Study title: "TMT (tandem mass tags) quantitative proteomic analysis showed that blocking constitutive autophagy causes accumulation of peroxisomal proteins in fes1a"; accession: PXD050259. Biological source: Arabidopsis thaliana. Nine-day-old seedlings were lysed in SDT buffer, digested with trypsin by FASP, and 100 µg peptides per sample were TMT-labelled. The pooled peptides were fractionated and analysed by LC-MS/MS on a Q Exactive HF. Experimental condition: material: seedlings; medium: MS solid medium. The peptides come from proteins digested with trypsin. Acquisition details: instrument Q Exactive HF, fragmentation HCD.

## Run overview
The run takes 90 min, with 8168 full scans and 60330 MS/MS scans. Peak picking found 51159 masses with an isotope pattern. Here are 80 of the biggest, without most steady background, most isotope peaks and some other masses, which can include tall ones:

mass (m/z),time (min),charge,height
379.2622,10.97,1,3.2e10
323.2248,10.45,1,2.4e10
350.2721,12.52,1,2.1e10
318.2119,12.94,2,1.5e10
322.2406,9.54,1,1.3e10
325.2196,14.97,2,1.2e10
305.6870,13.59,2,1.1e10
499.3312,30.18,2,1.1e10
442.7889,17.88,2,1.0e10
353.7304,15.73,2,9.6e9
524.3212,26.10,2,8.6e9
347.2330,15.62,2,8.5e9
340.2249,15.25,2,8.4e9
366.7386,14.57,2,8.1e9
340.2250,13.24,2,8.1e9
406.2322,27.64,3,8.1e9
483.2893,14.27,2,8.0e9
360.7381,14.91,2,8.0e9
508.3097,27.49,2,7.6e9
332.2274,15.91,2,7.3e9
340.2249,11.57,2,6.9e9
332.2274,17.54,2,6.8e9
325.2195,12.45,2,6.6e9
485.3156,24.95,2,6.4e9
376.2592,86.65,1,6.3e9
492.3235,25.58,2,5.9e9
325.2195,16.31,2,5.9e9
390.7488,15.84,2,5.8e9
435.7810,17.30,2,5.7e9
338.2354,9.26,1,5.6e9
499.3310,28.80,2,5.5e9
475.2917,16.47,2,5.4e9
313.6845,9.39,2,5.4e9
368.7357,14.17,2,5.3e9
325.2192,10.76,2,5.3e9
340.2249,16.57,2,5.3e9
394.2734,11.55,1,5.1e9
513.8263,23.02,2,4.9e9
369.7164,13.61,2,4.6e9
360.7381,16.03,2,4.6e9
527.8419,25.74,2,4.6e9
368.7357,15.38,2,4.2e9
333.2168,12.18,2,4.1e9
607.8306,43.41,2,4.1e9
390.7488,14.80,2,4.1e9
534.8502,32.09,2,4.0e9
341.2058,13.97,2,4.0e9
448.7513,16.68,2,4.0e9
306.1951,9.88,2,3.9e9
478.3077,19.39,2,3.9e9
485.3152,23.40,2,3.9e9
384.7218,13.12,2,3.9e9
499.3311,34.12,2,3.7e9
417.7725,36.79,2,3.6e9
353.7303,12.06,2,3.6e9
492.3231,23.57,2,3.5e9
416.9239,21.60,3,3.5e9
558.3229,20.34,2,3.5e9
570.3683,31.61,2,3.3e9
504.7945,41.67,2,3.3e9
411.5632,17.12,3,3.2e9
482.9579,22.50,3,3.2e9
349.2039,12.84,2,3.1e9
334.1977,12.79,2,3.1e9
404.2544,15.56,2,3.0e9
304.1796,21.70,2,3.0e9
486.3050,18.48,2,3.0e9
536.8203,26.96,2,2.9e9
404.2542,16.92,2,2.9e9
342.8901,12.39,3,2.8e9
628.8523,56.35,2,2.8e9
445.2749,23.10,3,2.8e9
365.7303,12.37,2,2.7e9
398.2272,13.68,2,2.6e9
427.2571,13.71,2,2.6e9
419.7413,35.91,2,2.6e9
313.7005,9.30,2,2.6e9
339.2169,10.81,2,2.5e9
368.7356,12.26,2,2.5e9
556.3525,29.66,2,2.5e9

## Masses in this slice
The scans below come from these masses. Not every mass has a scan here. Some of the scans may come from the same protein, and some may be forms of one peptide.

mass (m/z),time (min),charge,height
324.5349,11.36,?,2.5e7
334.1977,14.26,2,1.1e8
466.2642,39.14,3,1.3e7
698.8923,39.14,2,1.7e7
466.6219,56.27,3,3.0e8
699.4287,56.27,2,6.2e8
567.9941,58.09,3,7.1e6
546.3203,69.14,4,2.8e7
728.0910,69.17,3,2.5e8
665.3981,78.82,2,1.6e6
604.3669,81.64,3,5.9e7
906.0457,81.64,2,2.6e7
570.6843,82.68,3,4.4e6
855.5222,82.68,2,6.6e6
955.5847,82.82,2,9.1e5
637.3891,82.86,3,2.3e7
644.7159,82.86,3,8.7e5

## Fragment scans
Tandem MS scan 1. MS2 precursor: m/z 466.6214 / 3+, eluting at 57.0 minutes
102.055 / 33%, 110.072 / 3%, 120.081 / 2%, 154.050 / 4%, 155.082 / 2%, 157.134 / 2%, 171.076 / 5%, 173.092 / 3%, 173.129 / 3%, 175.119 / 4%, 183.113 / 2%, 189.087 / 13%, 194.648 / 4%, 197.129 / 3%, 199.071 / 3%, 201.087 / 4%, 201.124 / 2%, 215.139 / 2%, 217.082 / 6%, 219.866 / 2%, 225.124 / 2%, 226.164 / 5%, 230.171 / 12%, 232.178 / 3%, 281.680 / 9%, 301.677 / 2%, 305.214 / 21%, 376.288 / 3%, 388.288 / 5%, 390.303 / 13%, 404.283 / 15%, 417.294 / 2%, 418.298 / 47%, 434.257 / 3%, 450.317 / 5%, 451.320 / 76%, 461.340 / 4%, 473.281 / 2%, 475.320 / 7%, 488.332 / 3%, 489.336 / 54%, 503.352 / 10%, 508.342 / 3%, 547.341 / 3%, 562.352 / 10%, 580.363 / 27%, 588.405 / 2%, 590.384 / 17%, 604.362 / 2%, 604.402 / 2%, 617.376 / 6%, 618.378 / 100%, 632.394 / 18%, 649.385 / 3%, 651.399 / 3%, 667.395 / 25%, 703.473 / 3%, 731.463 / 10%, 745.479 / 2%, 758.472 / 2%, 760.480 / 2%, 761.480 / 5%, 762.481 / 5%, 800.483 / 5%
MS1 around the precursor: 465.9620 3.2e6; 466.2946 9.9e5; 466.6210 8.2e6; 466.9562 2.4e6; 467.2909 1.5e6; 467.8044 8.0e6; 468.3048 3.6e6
Peptide call: [TMTpro]-LAELSEK[TMTpro]
How sure: 0.95
Fragment annotation:
y1	451.320
y1^2	226.164
y2	580.363
y3	667.395
b1	418.298
b2	489.336
b3	618.378
b4	731.463
y2-18	562.352
y2-18^2	281.680
y3-18	649.385
b5-18	800.483
a1	390.303
a2	461.340
a3	590.384
a4	703.473
internal-AE-28	173.092
internal-LS-28	173.129
internal-LS-18	183.113
internal-SE-28	189.087
internal-SE-18	199.071
internal-AE	201.087
internal-LS	201.124
internal-SE	217.082
Imm-E	102.055
intact tag	305.214

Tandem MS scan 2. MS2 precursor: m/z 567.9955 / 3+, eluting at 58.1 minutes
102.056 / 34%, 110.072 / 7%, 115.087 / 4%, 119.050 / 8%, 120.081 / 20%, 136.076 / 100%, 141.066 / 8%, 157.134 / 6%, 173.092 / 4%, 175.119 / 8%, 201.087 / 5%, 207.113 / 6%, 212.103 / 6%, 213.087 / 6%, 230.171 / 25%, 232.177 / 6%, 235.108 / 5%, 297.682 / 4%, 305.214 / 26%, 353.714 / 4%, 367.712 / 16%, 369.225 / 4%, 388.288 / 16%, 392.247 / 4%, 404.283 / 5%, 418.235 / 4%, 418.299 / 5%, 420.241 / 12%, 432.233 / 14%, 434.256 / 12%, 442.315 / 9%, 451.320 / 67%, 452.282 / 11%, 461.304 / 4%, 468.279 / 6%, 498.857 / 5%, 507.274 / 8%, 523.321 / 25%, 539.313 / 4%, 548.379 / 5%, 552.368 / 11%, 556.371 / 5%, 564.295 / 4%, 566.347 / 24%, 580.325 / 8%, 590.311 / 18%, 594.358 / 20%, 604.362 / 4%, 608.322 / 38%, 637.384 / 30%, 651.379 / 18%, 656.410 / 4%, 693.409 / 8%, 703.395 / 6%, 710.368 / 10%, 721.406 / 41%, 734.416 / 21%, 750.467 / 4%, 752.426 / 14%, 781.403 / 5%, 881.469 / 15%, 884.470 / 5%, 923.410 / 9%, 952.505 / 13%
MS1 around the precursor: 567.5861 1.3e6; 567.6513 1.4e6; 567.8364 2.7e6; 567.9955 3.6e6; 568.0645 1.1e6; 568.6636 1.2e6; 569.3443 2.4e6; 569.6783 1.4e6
Peptide call: [TMTpro]-FAAGTEAIAN[Deamidated]K[TMTpro]
How sure: 0.99
Fragment annotation:
y1	451.320
y2	566.347
y3	637.384
y4	750.467
b1	452.282
b2	523.321
b3	594.358
b4	651.379
b5	752.426
b6	881.469
b7	952.505
b5-18	734.416
Imm-E	102.056
Imm-F	120.081
intact tag	305.214

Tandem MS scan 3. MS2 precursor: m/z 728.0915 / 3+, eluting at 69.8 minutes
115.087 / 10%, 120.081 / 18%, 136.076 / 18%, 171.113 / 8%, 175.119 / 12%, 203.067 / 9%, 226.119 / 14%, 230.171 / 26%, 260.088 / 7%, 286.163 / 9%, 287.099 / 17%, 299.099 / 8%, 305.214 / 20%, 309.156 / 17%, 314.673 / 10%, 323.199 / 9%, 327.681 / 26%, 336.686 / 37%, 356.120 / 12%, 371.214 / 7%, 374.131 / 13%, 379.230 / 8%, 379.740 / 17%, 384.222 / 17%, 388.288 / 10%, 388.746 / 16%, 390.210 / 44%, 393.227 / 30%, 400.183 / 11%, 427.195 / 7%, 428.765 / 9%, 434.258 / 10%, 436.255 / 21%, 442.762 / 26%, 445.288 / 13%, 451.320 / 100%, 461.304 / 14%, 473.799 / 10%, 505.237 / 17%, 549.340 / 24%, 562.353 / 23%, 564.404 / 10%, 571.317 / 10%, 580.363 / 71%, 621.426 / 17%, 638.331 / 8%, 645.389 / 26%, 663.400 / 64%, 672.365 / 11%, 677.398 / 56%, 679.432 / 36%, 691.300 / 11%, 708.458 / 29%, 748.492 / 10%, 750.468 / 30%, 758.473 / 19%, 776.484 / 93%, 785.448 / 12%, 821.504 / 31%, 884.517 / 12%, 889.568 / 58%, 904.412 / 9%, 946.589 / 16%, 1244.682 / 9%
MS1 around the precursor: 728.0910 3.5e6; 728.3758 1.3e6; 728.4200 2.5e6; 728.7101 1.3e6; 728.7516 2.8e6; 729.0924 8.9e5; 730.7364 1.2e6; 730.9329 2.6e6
Peptide call: [TMTpro]-GVTTIIGGGDSVAAVEK[TMTpro]
How sure: 0.99
Fragment annotation:
y1	451.320
y2	580.363
y3	679.432
y4	750.468
y5	821.504
b2	461.304
b3	562.353
b4	663.400
b5	776.484
b6	889.568
b7	946.589
b4-18	645.389
b5-18	758.473
b11-18	1244.682
a5	748.492
internal-IG	171.113
internal-DS	203.067
internal-GDS	260.088
internal-GGGD	287.099
intact tag	305.214

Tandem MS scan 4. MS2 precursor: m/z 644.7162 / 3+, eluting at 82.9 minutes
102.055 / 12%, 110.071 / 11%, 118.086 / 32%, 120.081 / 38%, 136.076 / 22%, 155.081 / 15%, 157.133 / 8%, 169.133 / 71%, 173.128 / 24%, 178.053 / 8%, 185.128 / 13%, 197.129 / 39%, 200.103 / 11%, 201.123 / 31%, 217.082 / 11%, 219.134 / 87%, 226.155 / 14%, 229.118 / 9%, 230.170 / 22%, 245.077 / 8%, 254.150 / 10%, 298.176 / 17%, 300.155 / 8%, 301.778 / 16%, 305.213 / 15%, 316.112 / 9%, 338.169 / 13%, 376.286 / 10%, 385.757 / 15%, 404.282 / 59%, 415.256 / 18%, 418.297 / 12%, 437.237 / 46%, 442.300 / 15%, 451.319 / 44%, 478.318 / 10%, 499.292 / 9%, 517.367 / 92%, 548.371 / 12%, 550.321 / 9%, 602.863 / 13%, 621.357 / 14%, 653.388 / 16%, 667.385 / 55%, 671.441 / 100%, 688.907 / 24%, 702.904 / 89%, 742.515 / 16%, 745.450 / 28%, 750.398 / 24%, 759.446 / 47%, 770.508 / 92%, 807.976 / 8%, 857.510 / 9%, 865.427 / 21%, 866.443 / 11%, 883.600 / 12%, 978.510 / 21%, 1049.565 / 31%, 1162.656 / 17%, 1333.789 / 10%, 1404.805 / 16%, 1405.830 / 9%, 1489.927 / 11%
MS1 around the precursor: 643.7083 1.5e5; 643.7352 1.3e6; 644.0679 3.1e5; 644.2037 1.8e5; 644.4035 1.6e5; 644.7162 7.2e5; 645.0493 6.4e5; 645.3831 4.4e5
Peptide call: none found

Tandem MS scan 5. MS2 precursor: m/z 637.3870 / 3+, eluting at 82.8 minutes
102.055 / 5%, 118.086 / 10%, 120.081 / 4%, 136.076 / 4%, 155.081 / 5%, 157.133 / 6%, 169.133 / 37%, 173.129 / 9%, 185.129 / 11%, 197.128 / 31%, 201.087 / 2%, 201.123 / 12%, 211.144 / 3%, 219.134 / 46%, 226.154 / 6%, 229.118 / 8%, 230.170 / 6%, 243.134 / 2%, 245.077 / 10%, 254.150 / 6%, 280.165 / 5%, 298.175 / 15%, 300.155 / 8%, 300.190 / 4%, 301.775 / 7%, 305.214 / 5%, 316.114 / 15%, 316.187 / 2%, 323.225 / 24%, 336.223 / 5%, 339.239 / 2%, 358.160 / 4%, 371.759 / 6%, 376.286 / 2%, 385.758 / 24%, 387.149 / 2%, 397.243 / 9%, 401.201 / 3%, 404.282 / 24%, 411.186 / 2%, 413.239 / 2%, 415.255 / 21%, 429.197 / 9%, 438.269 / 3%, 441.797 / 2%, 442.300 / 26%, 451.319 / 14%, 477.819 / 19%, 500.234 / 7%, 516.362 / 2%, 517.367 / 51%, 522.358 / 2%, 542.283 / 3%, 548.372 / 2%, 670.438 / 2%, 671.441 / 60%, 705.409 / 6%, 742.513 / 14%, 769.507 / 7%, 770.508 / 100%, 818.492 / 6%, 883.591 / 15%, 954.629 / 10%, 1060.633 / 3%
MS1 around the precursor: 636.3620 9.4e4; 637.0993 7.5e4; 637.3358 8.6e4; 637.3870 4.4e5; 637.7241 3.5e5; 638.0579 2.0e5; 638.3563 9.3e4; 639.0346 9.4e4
Peptide call: [TMTpro]-VLPGVIALDEAIPVTV
How sure: 0.99
Fragment annotation:
y1	118.086
y2	219.134
y4	415.255
b1	404.282
b2	517.367
b4	671.441
b5	770.508
b6	883.591
b7	954.629
y2-18	201.123
y3-18	300.190
y4-18	397.243
a1	376.286
a5	742.513
internal-PG	155.081
internal-IA-28	157.133
internal-PV-28	169.133
internal-IA	185.129
internal-PV	197.128
internal-EA	201.087
internal-LP	211.144
internal-LD	229.118
internal-DE	245.077
internal-PGV	254.150
internal-PVT-18	280.165
internal-PVT	298.175
internal-ALD	300.155
internal-DEA	316.114
internal-LDE	358.160
internal-IALD	413.239
internal-ALDE	429.197
internal-PGVIA	438.269
Imm-E	102.055
intact tag	305.214

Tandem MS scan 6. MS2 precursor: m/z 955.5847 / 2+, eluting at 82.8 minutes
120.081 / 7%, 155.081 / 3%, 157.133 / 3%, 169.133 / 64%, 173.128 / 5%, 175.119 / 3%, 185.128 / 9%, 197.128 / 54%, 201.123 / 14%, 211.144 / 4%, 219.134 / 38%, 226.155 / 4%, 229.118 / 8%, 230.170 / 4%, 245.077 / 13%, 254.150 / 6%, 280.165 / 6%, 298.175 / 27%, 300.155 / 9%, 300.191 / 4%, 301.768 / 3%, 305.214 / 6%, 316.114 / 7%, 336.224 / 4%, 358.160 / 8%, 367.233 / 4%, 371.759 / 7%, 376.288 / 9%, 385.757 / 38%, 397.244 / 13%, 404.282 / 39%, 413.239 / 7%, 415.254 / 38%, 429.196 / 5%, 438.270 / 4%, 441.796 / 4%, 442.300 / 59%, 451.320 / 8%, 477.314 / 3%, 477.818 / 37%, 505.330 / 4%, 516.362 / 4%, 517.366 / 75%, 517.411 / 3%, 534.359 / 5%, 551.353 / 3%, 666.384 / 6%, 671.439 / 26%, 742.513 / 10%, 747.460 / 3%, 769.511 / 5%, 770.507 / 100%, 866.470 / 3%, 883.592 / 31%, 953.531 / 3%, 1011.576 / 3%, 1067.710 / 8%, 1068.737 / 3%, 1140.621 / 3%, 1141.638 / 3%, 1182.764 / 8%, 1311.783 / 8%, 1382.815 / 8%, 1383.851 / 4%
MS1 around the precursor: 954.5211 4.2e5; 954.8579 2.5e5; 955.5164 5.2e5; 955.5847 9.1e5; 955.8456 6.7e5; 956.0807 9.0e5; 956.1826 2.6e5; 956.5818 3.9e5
The same neutral mass as scan 5, at another charge and at about the same time. Shared peaks include that scan's b1, b2, b4, b5, b6, y2 and y4.
Peptide call: [TMTpro]-VLPGVIALDEAIPVTV
How sure: 0.99
Fragment annotation:
y2	219.134
y4	415.254
b1	404.282
b2	517.366
b4	671.439
b5	770.507
b6	883.592
b8	1067.710
b10	1311.783
b11	1382.815
y2-18	201.123
y3-18	300.191
y4-18	397.244
a1	376.288
a5	742.513
internal-PG	155.081
internal-IA-28	157.133
internal-PV-28	169.133
internal-IA	185.128
internal-PV	197.128
internal-LP	211.144
internal-LD	229.118
internal-DE	245.077
internal-PGV	254.150
internal-PVT-18	280.165
internal-PVT	298.175
internal-ALD	300.155
internal-DEA	316.114
internal-LDE	358.160
internal-LPGV	367.233
internal-IALD	413.239
internal-ALDE	429.196
internal-PGVIA	438.270
internal-PGVIAL	551.353
intact tag	305.214

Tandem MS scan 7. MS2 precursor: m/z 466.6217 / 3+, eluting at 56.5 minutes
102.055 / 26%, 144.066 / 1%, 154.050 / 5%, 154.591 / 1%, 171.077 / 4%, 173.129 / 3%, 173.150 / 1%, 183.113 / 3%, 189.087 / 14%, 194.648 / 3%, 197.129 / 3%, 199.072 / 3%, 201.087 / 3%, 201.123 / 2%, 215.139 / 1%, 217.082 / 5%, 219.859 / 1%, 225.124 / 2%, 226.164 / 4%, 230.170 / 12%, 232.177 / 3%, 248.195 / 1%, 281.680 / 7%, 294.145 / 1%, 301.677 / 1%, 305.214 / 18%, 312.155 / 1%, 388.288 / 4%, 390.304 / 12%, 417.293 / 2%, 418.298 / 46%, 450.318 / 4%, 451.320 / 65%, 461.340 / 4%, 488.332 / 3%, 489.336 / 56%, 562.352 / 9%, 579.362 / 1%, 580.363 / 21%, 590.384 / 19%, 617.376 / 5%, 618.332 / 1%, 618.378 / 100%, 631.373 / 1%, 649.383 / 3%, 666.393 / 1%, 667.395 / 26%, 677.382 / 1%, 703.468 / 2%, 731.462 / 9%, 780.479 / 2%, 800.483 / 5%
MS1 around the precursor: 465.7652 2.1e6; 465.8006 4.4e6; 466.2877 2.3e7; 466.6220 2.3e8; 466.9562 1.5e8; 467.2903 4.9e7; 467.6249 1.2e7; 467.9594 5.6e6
Same precursor as scan 1. Recurring here: scan 1's b1, b2, b3, b4, y1, y1^2, y2 and y3.
Peptide call: [TMTpro]-LAELSEK[TMTpro]
How sure: 0.99
Fragment annotation:
y1	451.320
y1^2	226.164
y2	580.363
y3	667.395
y4	780.479
b1	418.298
b2	489.336
b3	618.378
b4	731.462
y2-18	562.352
y2-18^2	281.680
y3-18	649.383
b5-18	800.483
a1	390.304
a2	461.340
a3	590.384
a4	703.468
internal-LS-28	173.129
internal-LS-18	183.113
internal-SE-28	189.087
internal-SE-18	199.072
internal-AE	201.087
internal-LS	201.123
internal-SE	217.082
Imm-E	102.055
intact tag	305.214

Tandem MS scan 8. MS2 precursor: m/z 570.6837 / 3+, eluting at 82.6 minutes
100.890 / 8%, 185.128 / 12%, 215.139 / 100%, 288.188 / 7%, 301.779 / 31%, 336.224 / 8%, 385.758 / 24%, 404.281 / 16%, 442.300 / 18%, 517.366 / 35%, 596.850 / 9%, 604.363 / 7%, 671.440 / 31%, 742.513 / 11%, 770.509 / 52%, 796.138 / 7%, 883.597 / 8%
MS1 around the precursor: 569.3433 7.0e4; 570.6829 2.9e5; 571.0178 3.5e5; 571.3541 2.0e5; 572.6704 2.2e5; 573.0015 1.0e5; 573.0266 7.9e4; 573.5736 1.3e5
Compared with scan 5, the neutral mass is about 200.11 Da lighter. Recurring here: that scan's b1, b2, b4, b5 and b6. Shifted by that mass: scan 5's y4 to 215.139 (y2 here).
Peptide call: [TMTpro]-VLPGVIALDEAIPV
How sure: 0.90
Fragment annotation:
y2	215.139
b1	404.281
b2	517.366
b4	671.440
b5	770.509
b6	883.597
a5	742.513
internal-IA	185.128

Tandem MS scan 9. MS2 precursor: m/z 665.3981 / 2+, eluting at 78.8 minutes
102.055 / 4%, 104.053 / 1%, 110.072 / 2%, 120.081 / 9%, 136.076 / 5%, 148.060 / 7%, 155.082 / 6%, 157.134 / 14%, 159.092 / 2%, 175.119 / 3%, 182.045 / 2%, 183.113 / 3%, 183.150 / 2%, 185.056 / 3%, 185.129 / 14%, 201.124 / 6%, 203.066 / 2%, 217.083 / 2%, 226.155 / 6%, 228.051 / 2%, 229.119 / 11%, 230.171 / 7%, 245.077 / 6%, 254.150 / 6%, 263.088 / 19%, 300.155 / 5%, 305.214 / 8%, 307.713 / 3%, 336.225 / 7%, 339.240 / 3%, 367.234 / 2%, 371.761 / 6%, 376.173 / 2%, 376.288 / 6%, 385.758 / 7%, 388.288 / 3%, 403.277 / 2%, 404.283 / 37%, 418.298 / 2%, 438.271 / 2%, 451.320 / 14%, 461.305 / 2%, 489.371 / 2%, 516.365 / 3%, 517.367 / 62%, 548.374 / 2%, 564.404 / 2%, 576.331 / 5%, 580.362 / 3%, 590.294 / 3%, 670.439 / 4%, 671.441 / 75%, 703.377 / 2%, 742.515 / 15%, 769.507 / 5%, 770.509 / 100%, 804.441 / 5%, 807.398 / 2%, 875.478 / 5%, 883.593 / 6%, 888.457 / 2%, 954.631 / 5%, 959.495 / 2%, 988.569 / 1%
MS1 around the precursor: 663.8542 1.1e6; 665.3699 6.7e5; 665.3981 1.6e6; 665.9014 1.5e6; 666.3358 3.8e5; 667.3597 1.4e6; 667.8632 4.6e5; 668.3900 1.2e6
Compared with scan 8, the neutral mass is about 380.25 Da lighter. Shared peaks include that scan's b1, b2, b4, b5 and b6.
Peptide call: [TMTpro]-VLPGVIALDE
How sure: 0.99
Fragment annotation:
y1	148.060
y2	263.088
y3	376.173
b1	404.283
b2	517.367
b4	671.441
b5	770.509
b6	883.593
b7	954.631
y2-18	245.077
a1	376.288
a2	489.371
a5	742.515
internal-PG	155.082
internal-IA-28	157.134
internal-IA	185.129
internal-LD-28	201.124
internal-LD	229.119
internal-PGV	254.150
internal-ALD	300.155
internal-LPGV	367.234
internal-PGVIA	438.271
Imm-E	102.055
intact tag	305.214

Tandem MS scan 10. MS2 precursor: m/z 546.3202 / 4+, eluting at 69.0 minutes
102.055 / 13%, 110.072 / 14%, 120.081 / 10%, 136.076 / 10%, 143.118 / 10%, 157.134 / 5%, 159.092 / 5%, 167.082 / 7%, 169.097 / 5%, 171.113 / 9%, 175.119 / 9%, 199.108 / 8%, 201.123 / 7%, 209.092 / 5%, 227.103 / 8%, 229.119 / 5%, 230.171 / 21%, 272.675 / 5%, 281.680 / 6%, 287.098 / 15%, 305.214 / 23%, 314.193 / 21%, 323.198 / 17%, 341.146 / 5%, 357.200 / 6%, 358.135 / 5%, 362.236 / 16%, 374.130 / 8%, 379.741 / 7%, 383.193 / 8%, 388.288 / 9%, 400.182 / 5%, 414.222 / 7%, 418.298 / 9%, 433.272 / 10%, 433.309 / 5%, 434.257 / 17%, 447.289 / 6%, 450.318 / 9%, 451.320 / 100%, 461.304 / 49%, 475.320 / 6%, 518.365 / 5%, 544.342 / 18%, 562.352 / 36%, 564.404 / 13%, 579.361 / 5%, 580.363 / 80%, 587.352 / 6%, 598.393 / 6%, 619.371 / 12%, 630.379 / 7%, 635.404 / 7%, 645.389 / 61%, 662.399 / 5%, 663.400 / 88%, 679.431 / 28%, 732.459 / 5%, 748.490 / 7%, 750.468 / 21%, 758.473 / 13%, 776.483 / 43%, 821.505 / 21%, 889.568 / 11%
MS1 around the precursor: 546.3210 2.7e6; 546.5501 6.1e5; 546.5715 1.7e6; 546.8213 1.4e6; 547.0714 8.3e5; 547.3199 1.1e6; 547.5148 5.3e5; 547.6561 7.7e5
Same neutral mass as scan 3, at another charge. Recurring here: that scan's b4, b5, b6, y1, y2, y3, y4 and y5.
Peptide call: [TMTpro]-GVTTIIGGGDSVAAVEK[TMTpro]
How sure: 0.99
Fragment annotation:
y1	451.320
y2	580.363
y3	679.431
y4	750.468
y5	821.505
b1	362.236
b2	461.304
b3	562.352
b4	663.400
b5	776.483
b6	889.568
y2-18^2	281.680
y3-17	662.399
y4-18	732.459
b3-18	544.342
b4-18	645.389
b5-18	758.473
a2	433.309
a4	635.404
a5	748.490
internal-IG-28	143.118
internal-IG	171.113
internal-VT	201.123
internal-VE	229.119
internal-GGGD	287.098
Imm-E	102.055
intact tag	305.214

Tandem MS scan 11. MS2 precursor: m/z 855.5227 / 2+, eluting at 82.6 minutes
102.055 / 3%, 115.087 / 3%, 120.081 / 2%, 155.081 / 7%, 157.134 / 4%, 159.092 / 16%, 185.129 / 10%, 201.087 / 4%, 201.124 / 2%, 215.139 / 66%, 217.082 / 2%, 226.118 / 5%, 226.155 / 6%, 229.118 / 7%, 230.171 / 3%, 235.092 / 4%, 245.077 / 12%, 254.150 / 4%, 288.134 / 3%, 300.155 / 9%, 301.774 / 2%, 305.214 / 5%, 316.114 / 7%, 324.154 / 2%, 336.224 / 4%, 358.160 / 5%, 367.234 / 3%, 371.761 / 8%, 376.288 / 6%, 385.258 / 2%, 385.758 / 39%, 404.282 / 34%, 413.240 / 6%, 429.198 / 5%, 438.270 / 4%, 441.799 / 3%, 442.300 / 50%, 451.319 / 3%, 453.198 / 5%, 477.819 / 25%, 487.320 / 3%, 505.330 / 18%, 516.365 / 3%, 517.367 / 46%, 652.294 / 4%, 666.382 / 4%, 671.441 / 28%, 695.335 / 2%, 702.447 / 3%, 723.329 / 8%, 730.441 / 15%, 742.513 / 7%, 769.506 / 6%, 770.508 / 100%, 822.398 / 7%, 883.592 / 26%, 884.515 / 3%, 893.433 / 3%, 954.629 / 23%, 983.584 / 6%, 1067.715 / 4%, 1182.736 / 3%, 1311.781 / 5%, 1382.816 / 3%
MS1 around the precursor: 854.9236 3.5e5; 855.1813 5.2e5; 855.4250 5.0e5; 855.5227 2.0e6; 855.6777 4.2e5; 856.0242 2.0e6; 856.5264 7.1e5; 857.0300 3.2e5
Same neutral mass as scan 8, at another charge and at about the same time. The peaks in common include scan 8's b1, b2, b4, b5, b6 and y2.
Peptide call: [TMTpro]-VLPGVIALDEAIPV
How sure: 0.99
Fragment annotation:
y2	215.139
b1	404.282
b2	517.367
b4	671.441
b5	770.508
b6	883.592
b7	954.629
b8	1067.715
b9	1182.736
b10	1311.781
b11	1382.816
a1	376.288
a5	742.513
internal-PG	155.081
internal-IA-28	157.134
internal-IA	185.129
internal-EA	201.087
internal-LD-28	201.124
internal-DE-28	217.082
internal-LD	229.118
internal-DE	245.077
internal-PGV	254.150
internal-ALD	300.155
internal-DEA	316.114
internal-LDE	358.160
internal-LPGV	367.234
internal-IALD	413.240
internal-ALDE	429.198
internal-PGVIA	438.270
Imm-E	102.055
intact tag	305.214

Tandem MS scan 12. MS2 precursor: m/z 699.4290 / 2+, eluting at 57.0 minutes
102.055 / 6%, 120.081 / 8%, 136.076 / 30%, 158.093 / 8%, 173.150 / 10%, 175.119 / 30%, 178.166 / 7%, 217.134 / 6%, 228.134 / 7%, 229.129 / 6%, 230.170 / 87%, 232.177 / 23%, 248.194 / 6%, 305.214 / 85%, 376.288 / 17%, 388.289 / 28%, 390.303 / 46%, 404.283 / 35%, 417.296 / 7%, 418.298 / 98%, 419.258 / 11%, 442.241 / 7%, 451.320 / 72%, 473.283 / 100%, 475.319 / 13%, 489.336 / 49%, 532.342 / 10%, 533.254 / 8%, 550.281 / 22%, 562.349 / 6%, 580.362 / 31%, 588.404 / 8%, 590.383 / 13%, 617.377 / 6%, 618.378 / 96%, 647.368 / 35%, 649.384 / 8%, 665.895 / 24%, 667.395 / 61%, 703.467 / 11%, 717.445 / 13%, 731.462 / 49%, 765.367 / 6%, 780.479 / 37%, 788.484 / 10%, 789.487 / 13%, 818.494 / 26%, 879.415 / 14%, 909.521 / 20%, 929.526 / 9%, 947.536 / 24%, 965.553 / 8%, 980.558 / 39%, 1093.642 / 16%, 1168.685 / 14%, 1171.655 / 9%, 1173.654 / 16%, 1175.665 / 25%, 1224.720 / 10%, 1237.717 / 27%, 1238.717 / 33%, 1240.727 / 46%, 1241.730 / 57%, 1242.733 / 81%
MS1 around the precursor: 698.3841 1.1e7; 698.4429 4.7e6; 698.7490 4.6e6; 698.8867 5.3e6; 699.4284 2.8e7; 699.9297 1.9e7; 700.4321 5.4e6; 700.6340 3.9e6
The same neutral mass as scan 7, in a different charge state and at about the same time. Shared peaks include that scan's b1, b2, b3, b4, y1, y2, y3 and y4.
Peptide call: [TMTpro]-LAELSEK[TMTpro]
How sure: 0.99
Fragment annotation:
y1	451.320
y2	580.362
y3	667.395
y4	780.479
y5	909.521
y6	980.558
b1	418.298
b2	489.336
b3	618.378
b4	731.462
b5	818.494
b6	947.536
y2-18	562.349
y3-18	649.384
b6-18	929.526
a1	390.303
a3	590.383
a4	703.467
Imm-E	102.055
intact tag	305.214

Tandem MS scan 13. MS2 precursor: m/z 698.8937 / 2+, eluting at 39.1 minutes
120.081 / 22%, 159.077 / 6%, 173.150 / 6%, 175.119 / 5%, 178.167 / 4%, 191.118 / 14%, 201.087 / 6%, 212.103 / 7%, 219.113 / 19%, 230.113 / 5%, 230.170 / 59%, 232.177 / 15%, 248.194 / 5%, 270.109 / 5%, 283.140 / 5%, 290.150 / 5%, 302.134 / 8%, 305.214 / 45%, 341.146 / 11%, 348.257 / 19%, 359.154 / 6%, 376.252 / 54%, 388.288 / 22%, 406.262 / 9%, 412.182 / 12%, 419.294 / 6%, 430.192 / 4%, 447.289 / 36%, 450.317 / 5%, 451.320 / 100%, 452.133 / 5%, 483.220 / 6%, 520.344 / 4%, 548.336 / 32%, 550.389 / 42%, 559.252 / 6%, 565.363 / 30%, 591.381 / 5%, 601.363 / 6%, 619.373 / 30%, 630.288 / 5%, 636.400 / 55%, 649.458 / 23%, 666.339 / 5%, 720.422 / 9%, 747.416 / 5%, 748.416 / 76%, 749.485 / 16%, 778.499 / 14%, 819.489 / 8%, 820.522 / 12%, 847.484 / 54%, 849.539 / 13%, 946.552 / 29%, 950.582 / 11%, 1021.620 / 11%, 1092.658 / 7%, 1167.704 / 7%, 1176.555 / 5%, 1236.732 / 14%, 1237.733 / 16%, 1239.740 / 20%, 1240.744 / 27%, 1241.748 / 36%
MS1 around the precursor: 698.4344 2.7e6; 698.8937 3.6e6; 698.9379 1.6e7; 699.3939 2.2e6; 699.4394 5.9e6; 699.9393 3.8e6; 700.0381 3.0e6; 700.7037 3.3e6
Peptide call: FAAGTEAIANK[TMTpro]
How sure: 0.99
Fragment annotation:
y1	451.320
y2	565.363
y3	636.400
y4	749.485
y5	820.522
b2	219.113
b3	290.150
y2-17	548.336
y3-17	619.373
b6-18	559.252
b7-18	630.288
a2	191.118
internal-AGT-18	212.103
internal-AGT	230.113
internal-TEA	302.134
internal-AGTE	359.154
Imm-F	120.081
intact tag	305.214

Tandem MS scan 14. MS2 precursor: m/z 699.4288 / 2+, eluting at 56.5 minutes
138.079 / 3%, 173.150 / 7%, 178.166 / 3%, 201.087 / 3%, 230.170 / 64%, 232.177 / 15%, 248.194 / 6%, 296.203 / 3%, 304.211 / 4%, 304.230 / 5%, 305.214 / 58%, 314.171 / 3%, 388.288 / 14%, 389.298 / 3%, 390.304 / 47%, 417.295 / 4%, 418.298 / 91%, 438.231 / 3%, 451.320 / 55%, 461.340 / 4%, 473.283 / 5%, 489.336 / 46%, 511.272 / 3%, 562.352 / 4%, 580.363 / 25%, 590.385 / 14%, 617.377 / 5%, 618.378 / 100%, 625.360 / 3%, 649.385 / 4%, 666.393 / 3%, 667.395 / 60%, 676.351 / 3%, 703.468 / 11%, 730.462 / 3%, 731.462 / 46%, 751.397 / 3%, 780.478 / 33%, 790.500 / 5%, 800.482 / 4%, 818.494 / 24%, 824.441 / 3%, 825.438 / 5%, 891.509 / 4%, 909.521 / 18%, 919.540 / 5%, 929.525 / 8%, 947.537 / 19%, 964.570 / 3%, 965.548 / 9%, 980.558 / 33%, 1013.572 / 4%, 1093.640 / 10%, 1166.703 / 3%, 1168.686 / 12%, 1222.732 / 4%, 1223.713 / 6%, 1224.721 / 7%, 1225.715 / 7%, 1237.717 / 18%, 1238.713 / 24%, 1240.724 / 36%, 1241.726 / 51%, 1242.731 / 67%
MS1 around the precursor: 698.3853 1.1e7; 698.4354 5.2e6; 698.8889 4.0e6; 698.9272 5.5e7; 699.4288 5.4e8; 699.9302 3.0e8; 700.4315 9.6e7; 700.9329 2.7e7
The same neutral mass as scan 7, in a different charge state and at about the same time. Recurring here: that scan's b1, b2, b3, b4, y1, y2, y3 and y4.
Peptide call: [TMTpro]-LAELSEK[TMTpro]
How sure: 0.99
Fragment annotation:
y1	451.320
y2	580.363
y3	667.395
y4	780.478
y5	909.521
y6	980.558
b1	418.298
b2	489.336
b3	618.378
b4	731.462
b5	818.494
b6	947.537
y2-18	562.352
y3-18	649.385
y5-18	891.509
b5-18	800.482
b6-18	929.525
a1	390.304
a2	461.340
a3	590.385
a4	703.468
a5	790.500
a6	919.540
internal-AE	201.087
internal-AEL	314.171
intact tag	305.214

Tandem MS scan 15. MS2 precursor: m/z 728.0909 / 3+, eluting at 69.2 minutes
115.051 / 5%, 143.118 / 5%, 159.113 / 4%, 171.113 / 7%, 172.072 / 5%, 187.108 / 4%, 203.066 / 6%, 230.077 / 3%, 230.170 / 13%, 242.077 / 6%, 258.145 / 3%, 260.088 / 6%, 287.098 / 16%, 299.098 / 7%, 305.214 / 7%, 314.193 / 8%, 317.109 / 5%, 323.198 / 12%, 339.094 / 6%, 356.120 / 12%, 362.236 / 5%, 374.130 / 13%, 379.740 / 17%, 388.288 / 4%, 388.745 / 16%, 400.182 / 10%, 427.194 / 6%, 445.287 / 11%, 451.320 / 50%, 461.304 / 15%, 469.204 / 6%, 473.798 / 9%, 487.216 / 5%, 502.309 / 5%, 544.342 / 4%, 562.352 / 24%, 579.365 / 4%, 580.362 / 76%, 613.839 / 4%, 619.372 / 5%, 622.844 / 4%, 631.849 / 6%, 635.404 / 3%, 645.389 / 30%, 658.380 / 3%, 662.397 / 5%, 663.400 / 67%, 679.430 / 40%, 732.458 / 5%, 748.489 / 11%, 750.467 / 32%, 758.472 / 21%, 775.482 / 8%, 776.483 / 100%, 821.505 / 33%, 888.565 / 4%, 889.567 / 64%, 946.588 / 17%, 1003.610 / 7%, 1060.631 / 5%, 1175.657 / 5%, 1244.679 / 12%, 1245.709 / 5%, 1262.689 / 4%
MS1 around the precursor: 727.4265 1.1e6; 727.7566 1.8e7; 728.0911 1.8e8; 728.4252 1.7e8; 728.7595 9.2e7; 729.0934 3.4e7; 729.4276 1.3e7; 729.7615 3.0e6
Same neutral mass as scan 10, in a different charge state and at about the same time. The peaks in common include that scan's b4, b5, b6, y1, y2, y3, y4 and y5.
Peptide call: [TMTpro]-GVTTIIGGGDSVAAVEK[TMTpro]
How sure: 0.99
Fragment annotation:
y1	451.320
y2	580.362
y3	679.430
y4	750.467
y5	821.505
b1	362.236
b2	461.304
b3	562.352
b4	663.400
b5	776.483
b6	889.567
b7	946.588
b8	1003.610
b9	1060.631
b10	1175.657
b11	1262.689
y3-17	662.397
y4-18	732.458
b3-18	544.342
b4-18	645.389
b5-18	758.472
b11-18	1244.679
a4	635.404
a5	748.489
internal-GG	115.051
internal-IG-28	143.118
internal-SV-28	159.113
internal-IG	171.113
internal-GGG	172.072
internal-SV	187.108
internal-DS	203.066
internal-GGD	230.077
internal-GDS-18	242.077
internal-SVA	258.145
internal-GDS	260.088
internal-GGGD	287.098
internal-GGDS	317.109
intact tag	305.214

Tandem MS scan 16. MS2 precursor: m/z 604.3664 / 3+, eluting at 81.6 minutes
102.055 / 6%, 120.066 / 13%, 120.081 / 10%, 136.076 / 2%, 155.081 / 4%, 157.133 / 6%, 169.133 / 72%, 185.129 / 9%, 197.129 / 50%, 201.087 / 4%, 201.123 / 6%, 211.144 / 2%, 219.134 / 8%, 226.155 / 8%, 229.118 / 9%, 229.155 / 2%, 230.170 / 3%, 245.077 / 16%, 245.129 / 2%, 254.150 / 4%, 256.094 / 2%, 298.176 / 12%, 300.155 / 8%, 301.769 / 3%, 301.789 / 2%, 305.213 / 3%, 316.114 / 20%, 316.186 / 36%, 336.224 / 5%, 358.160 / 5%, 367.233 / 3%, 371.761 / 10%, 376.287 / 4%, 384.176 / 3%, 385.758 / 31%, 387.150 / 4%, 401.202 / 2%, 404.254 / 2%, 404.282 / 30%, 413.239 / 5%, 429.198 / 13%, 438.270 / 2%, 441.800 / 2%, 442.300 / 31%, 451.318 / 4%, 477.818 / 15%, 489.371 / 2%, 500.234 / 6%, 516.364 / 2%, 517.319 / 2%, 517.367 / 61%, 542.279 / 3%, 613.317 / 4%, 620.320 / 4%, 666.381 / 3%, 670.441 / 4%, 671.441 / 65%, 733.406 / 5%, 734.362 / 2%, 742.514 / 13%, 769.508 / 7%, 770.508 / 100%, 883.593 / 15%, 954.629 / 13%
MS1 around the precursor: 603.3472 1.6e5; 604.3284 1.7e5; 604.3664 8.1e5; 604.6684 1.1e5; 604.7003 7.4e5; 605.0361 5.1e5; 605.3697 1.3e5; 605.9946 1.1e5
Relative to scan 5, this peptide measures about 99.06 Da lighter. Recurring here: that scan's b1, b2, b4, b5, b6 and b7. Shifted by that mass: that scan's y4 to 316.186 (y3 here).
Peptide call: [TMTpro]-VLPGVIALDEAIPVT
How sure: 0.99
Fragment annotation:
y1	120.066
y2	219.134
y3	316.186
b1	404.282
b2	517.367
b4	671.441
b5	770.508
b6	883.593
b7	954.629
y1-18	102.055
y2-18	201.123
y3-18	298.176
a1	376.287
a2	489.371
a5	742.514
internal-PG	155.081
internal-IA-28	157.133
internal-PV-28	169.133
internal-IA	185.129
internal-PV	197.129
internal-EA	201.087
internal-LP	211.144
internal-LD	229.118
internal-DE	245.077
internal-PGV	254.150
internal-ALD	300.155
internal-DEA	316.114
internal-LDE	358.160
internal-LPGV	367.233
internal-IALD	413.239
internal-ALDE	429.198
internal-PGVIA	438.270
intact tag	305.213

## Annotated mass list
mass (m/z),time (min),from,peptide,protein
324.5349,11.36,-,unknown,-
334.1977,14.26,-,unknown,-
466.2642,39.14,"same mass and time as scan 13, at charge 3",FAAGTEAIANK[TMTpro],PGK1
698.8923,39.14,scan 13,FAAGTEAIANK[TMTpro],PGK1
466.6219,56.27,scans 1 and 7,[TMTpro]-LAELSEK[TMTpro],PGK1
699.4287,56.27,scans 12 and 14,[TMTpro]-LAELSEK[TMTpro],PGK1
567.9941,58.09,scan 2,[TMTpro]-FAAGTEAIAN[Deamidated]K[TMTpro],PGK1
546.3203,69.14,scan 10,[TMTpro]-GVTTIIGGGDSVAAVEK[TMTpro],PGK1 (or a close relative)
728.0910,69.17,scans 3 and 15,[TMTpro]-GVTTIIGGGDSVAAVEK[TMTpro],PGK1 (or a close relative)
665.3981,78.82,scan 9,[TMTpro]-VLPGVIALDE,PGK1
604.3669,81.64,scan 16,[TMTpro]-VLPGVIALDEAIPVT,PGK1
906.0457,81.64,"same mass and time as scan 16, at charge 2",[TMTpro]-VLPGVIALDEAIPVT,PGK1
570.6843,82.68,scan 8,[TMTpro]-VLPGVIALDEAIPV,PGK1
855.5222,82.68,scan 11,[TMTpro]-VLPGVIALDEAIPV,PGK1
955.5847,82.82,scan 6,[TMTpro]-VLPGVIALDEAIPVTV,PGK1
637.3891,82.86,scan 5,[TMTpro]-VLPGVIALDEAIPVTV,PGK1
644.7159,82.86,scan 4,unknown,-

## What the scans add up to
- Scans 1, 2, 3, 5, 6, 7, 8, 9, 10, 11, 12, 13, 14, 15 and 16: 7 peptides of Phosphoglycerate kinase 1, chloroplastic (PGK1, Q9LD57). These scans cover residues 407-441 and 466-481 of its 481 residues. 1 of the peptides could also come from a close relative.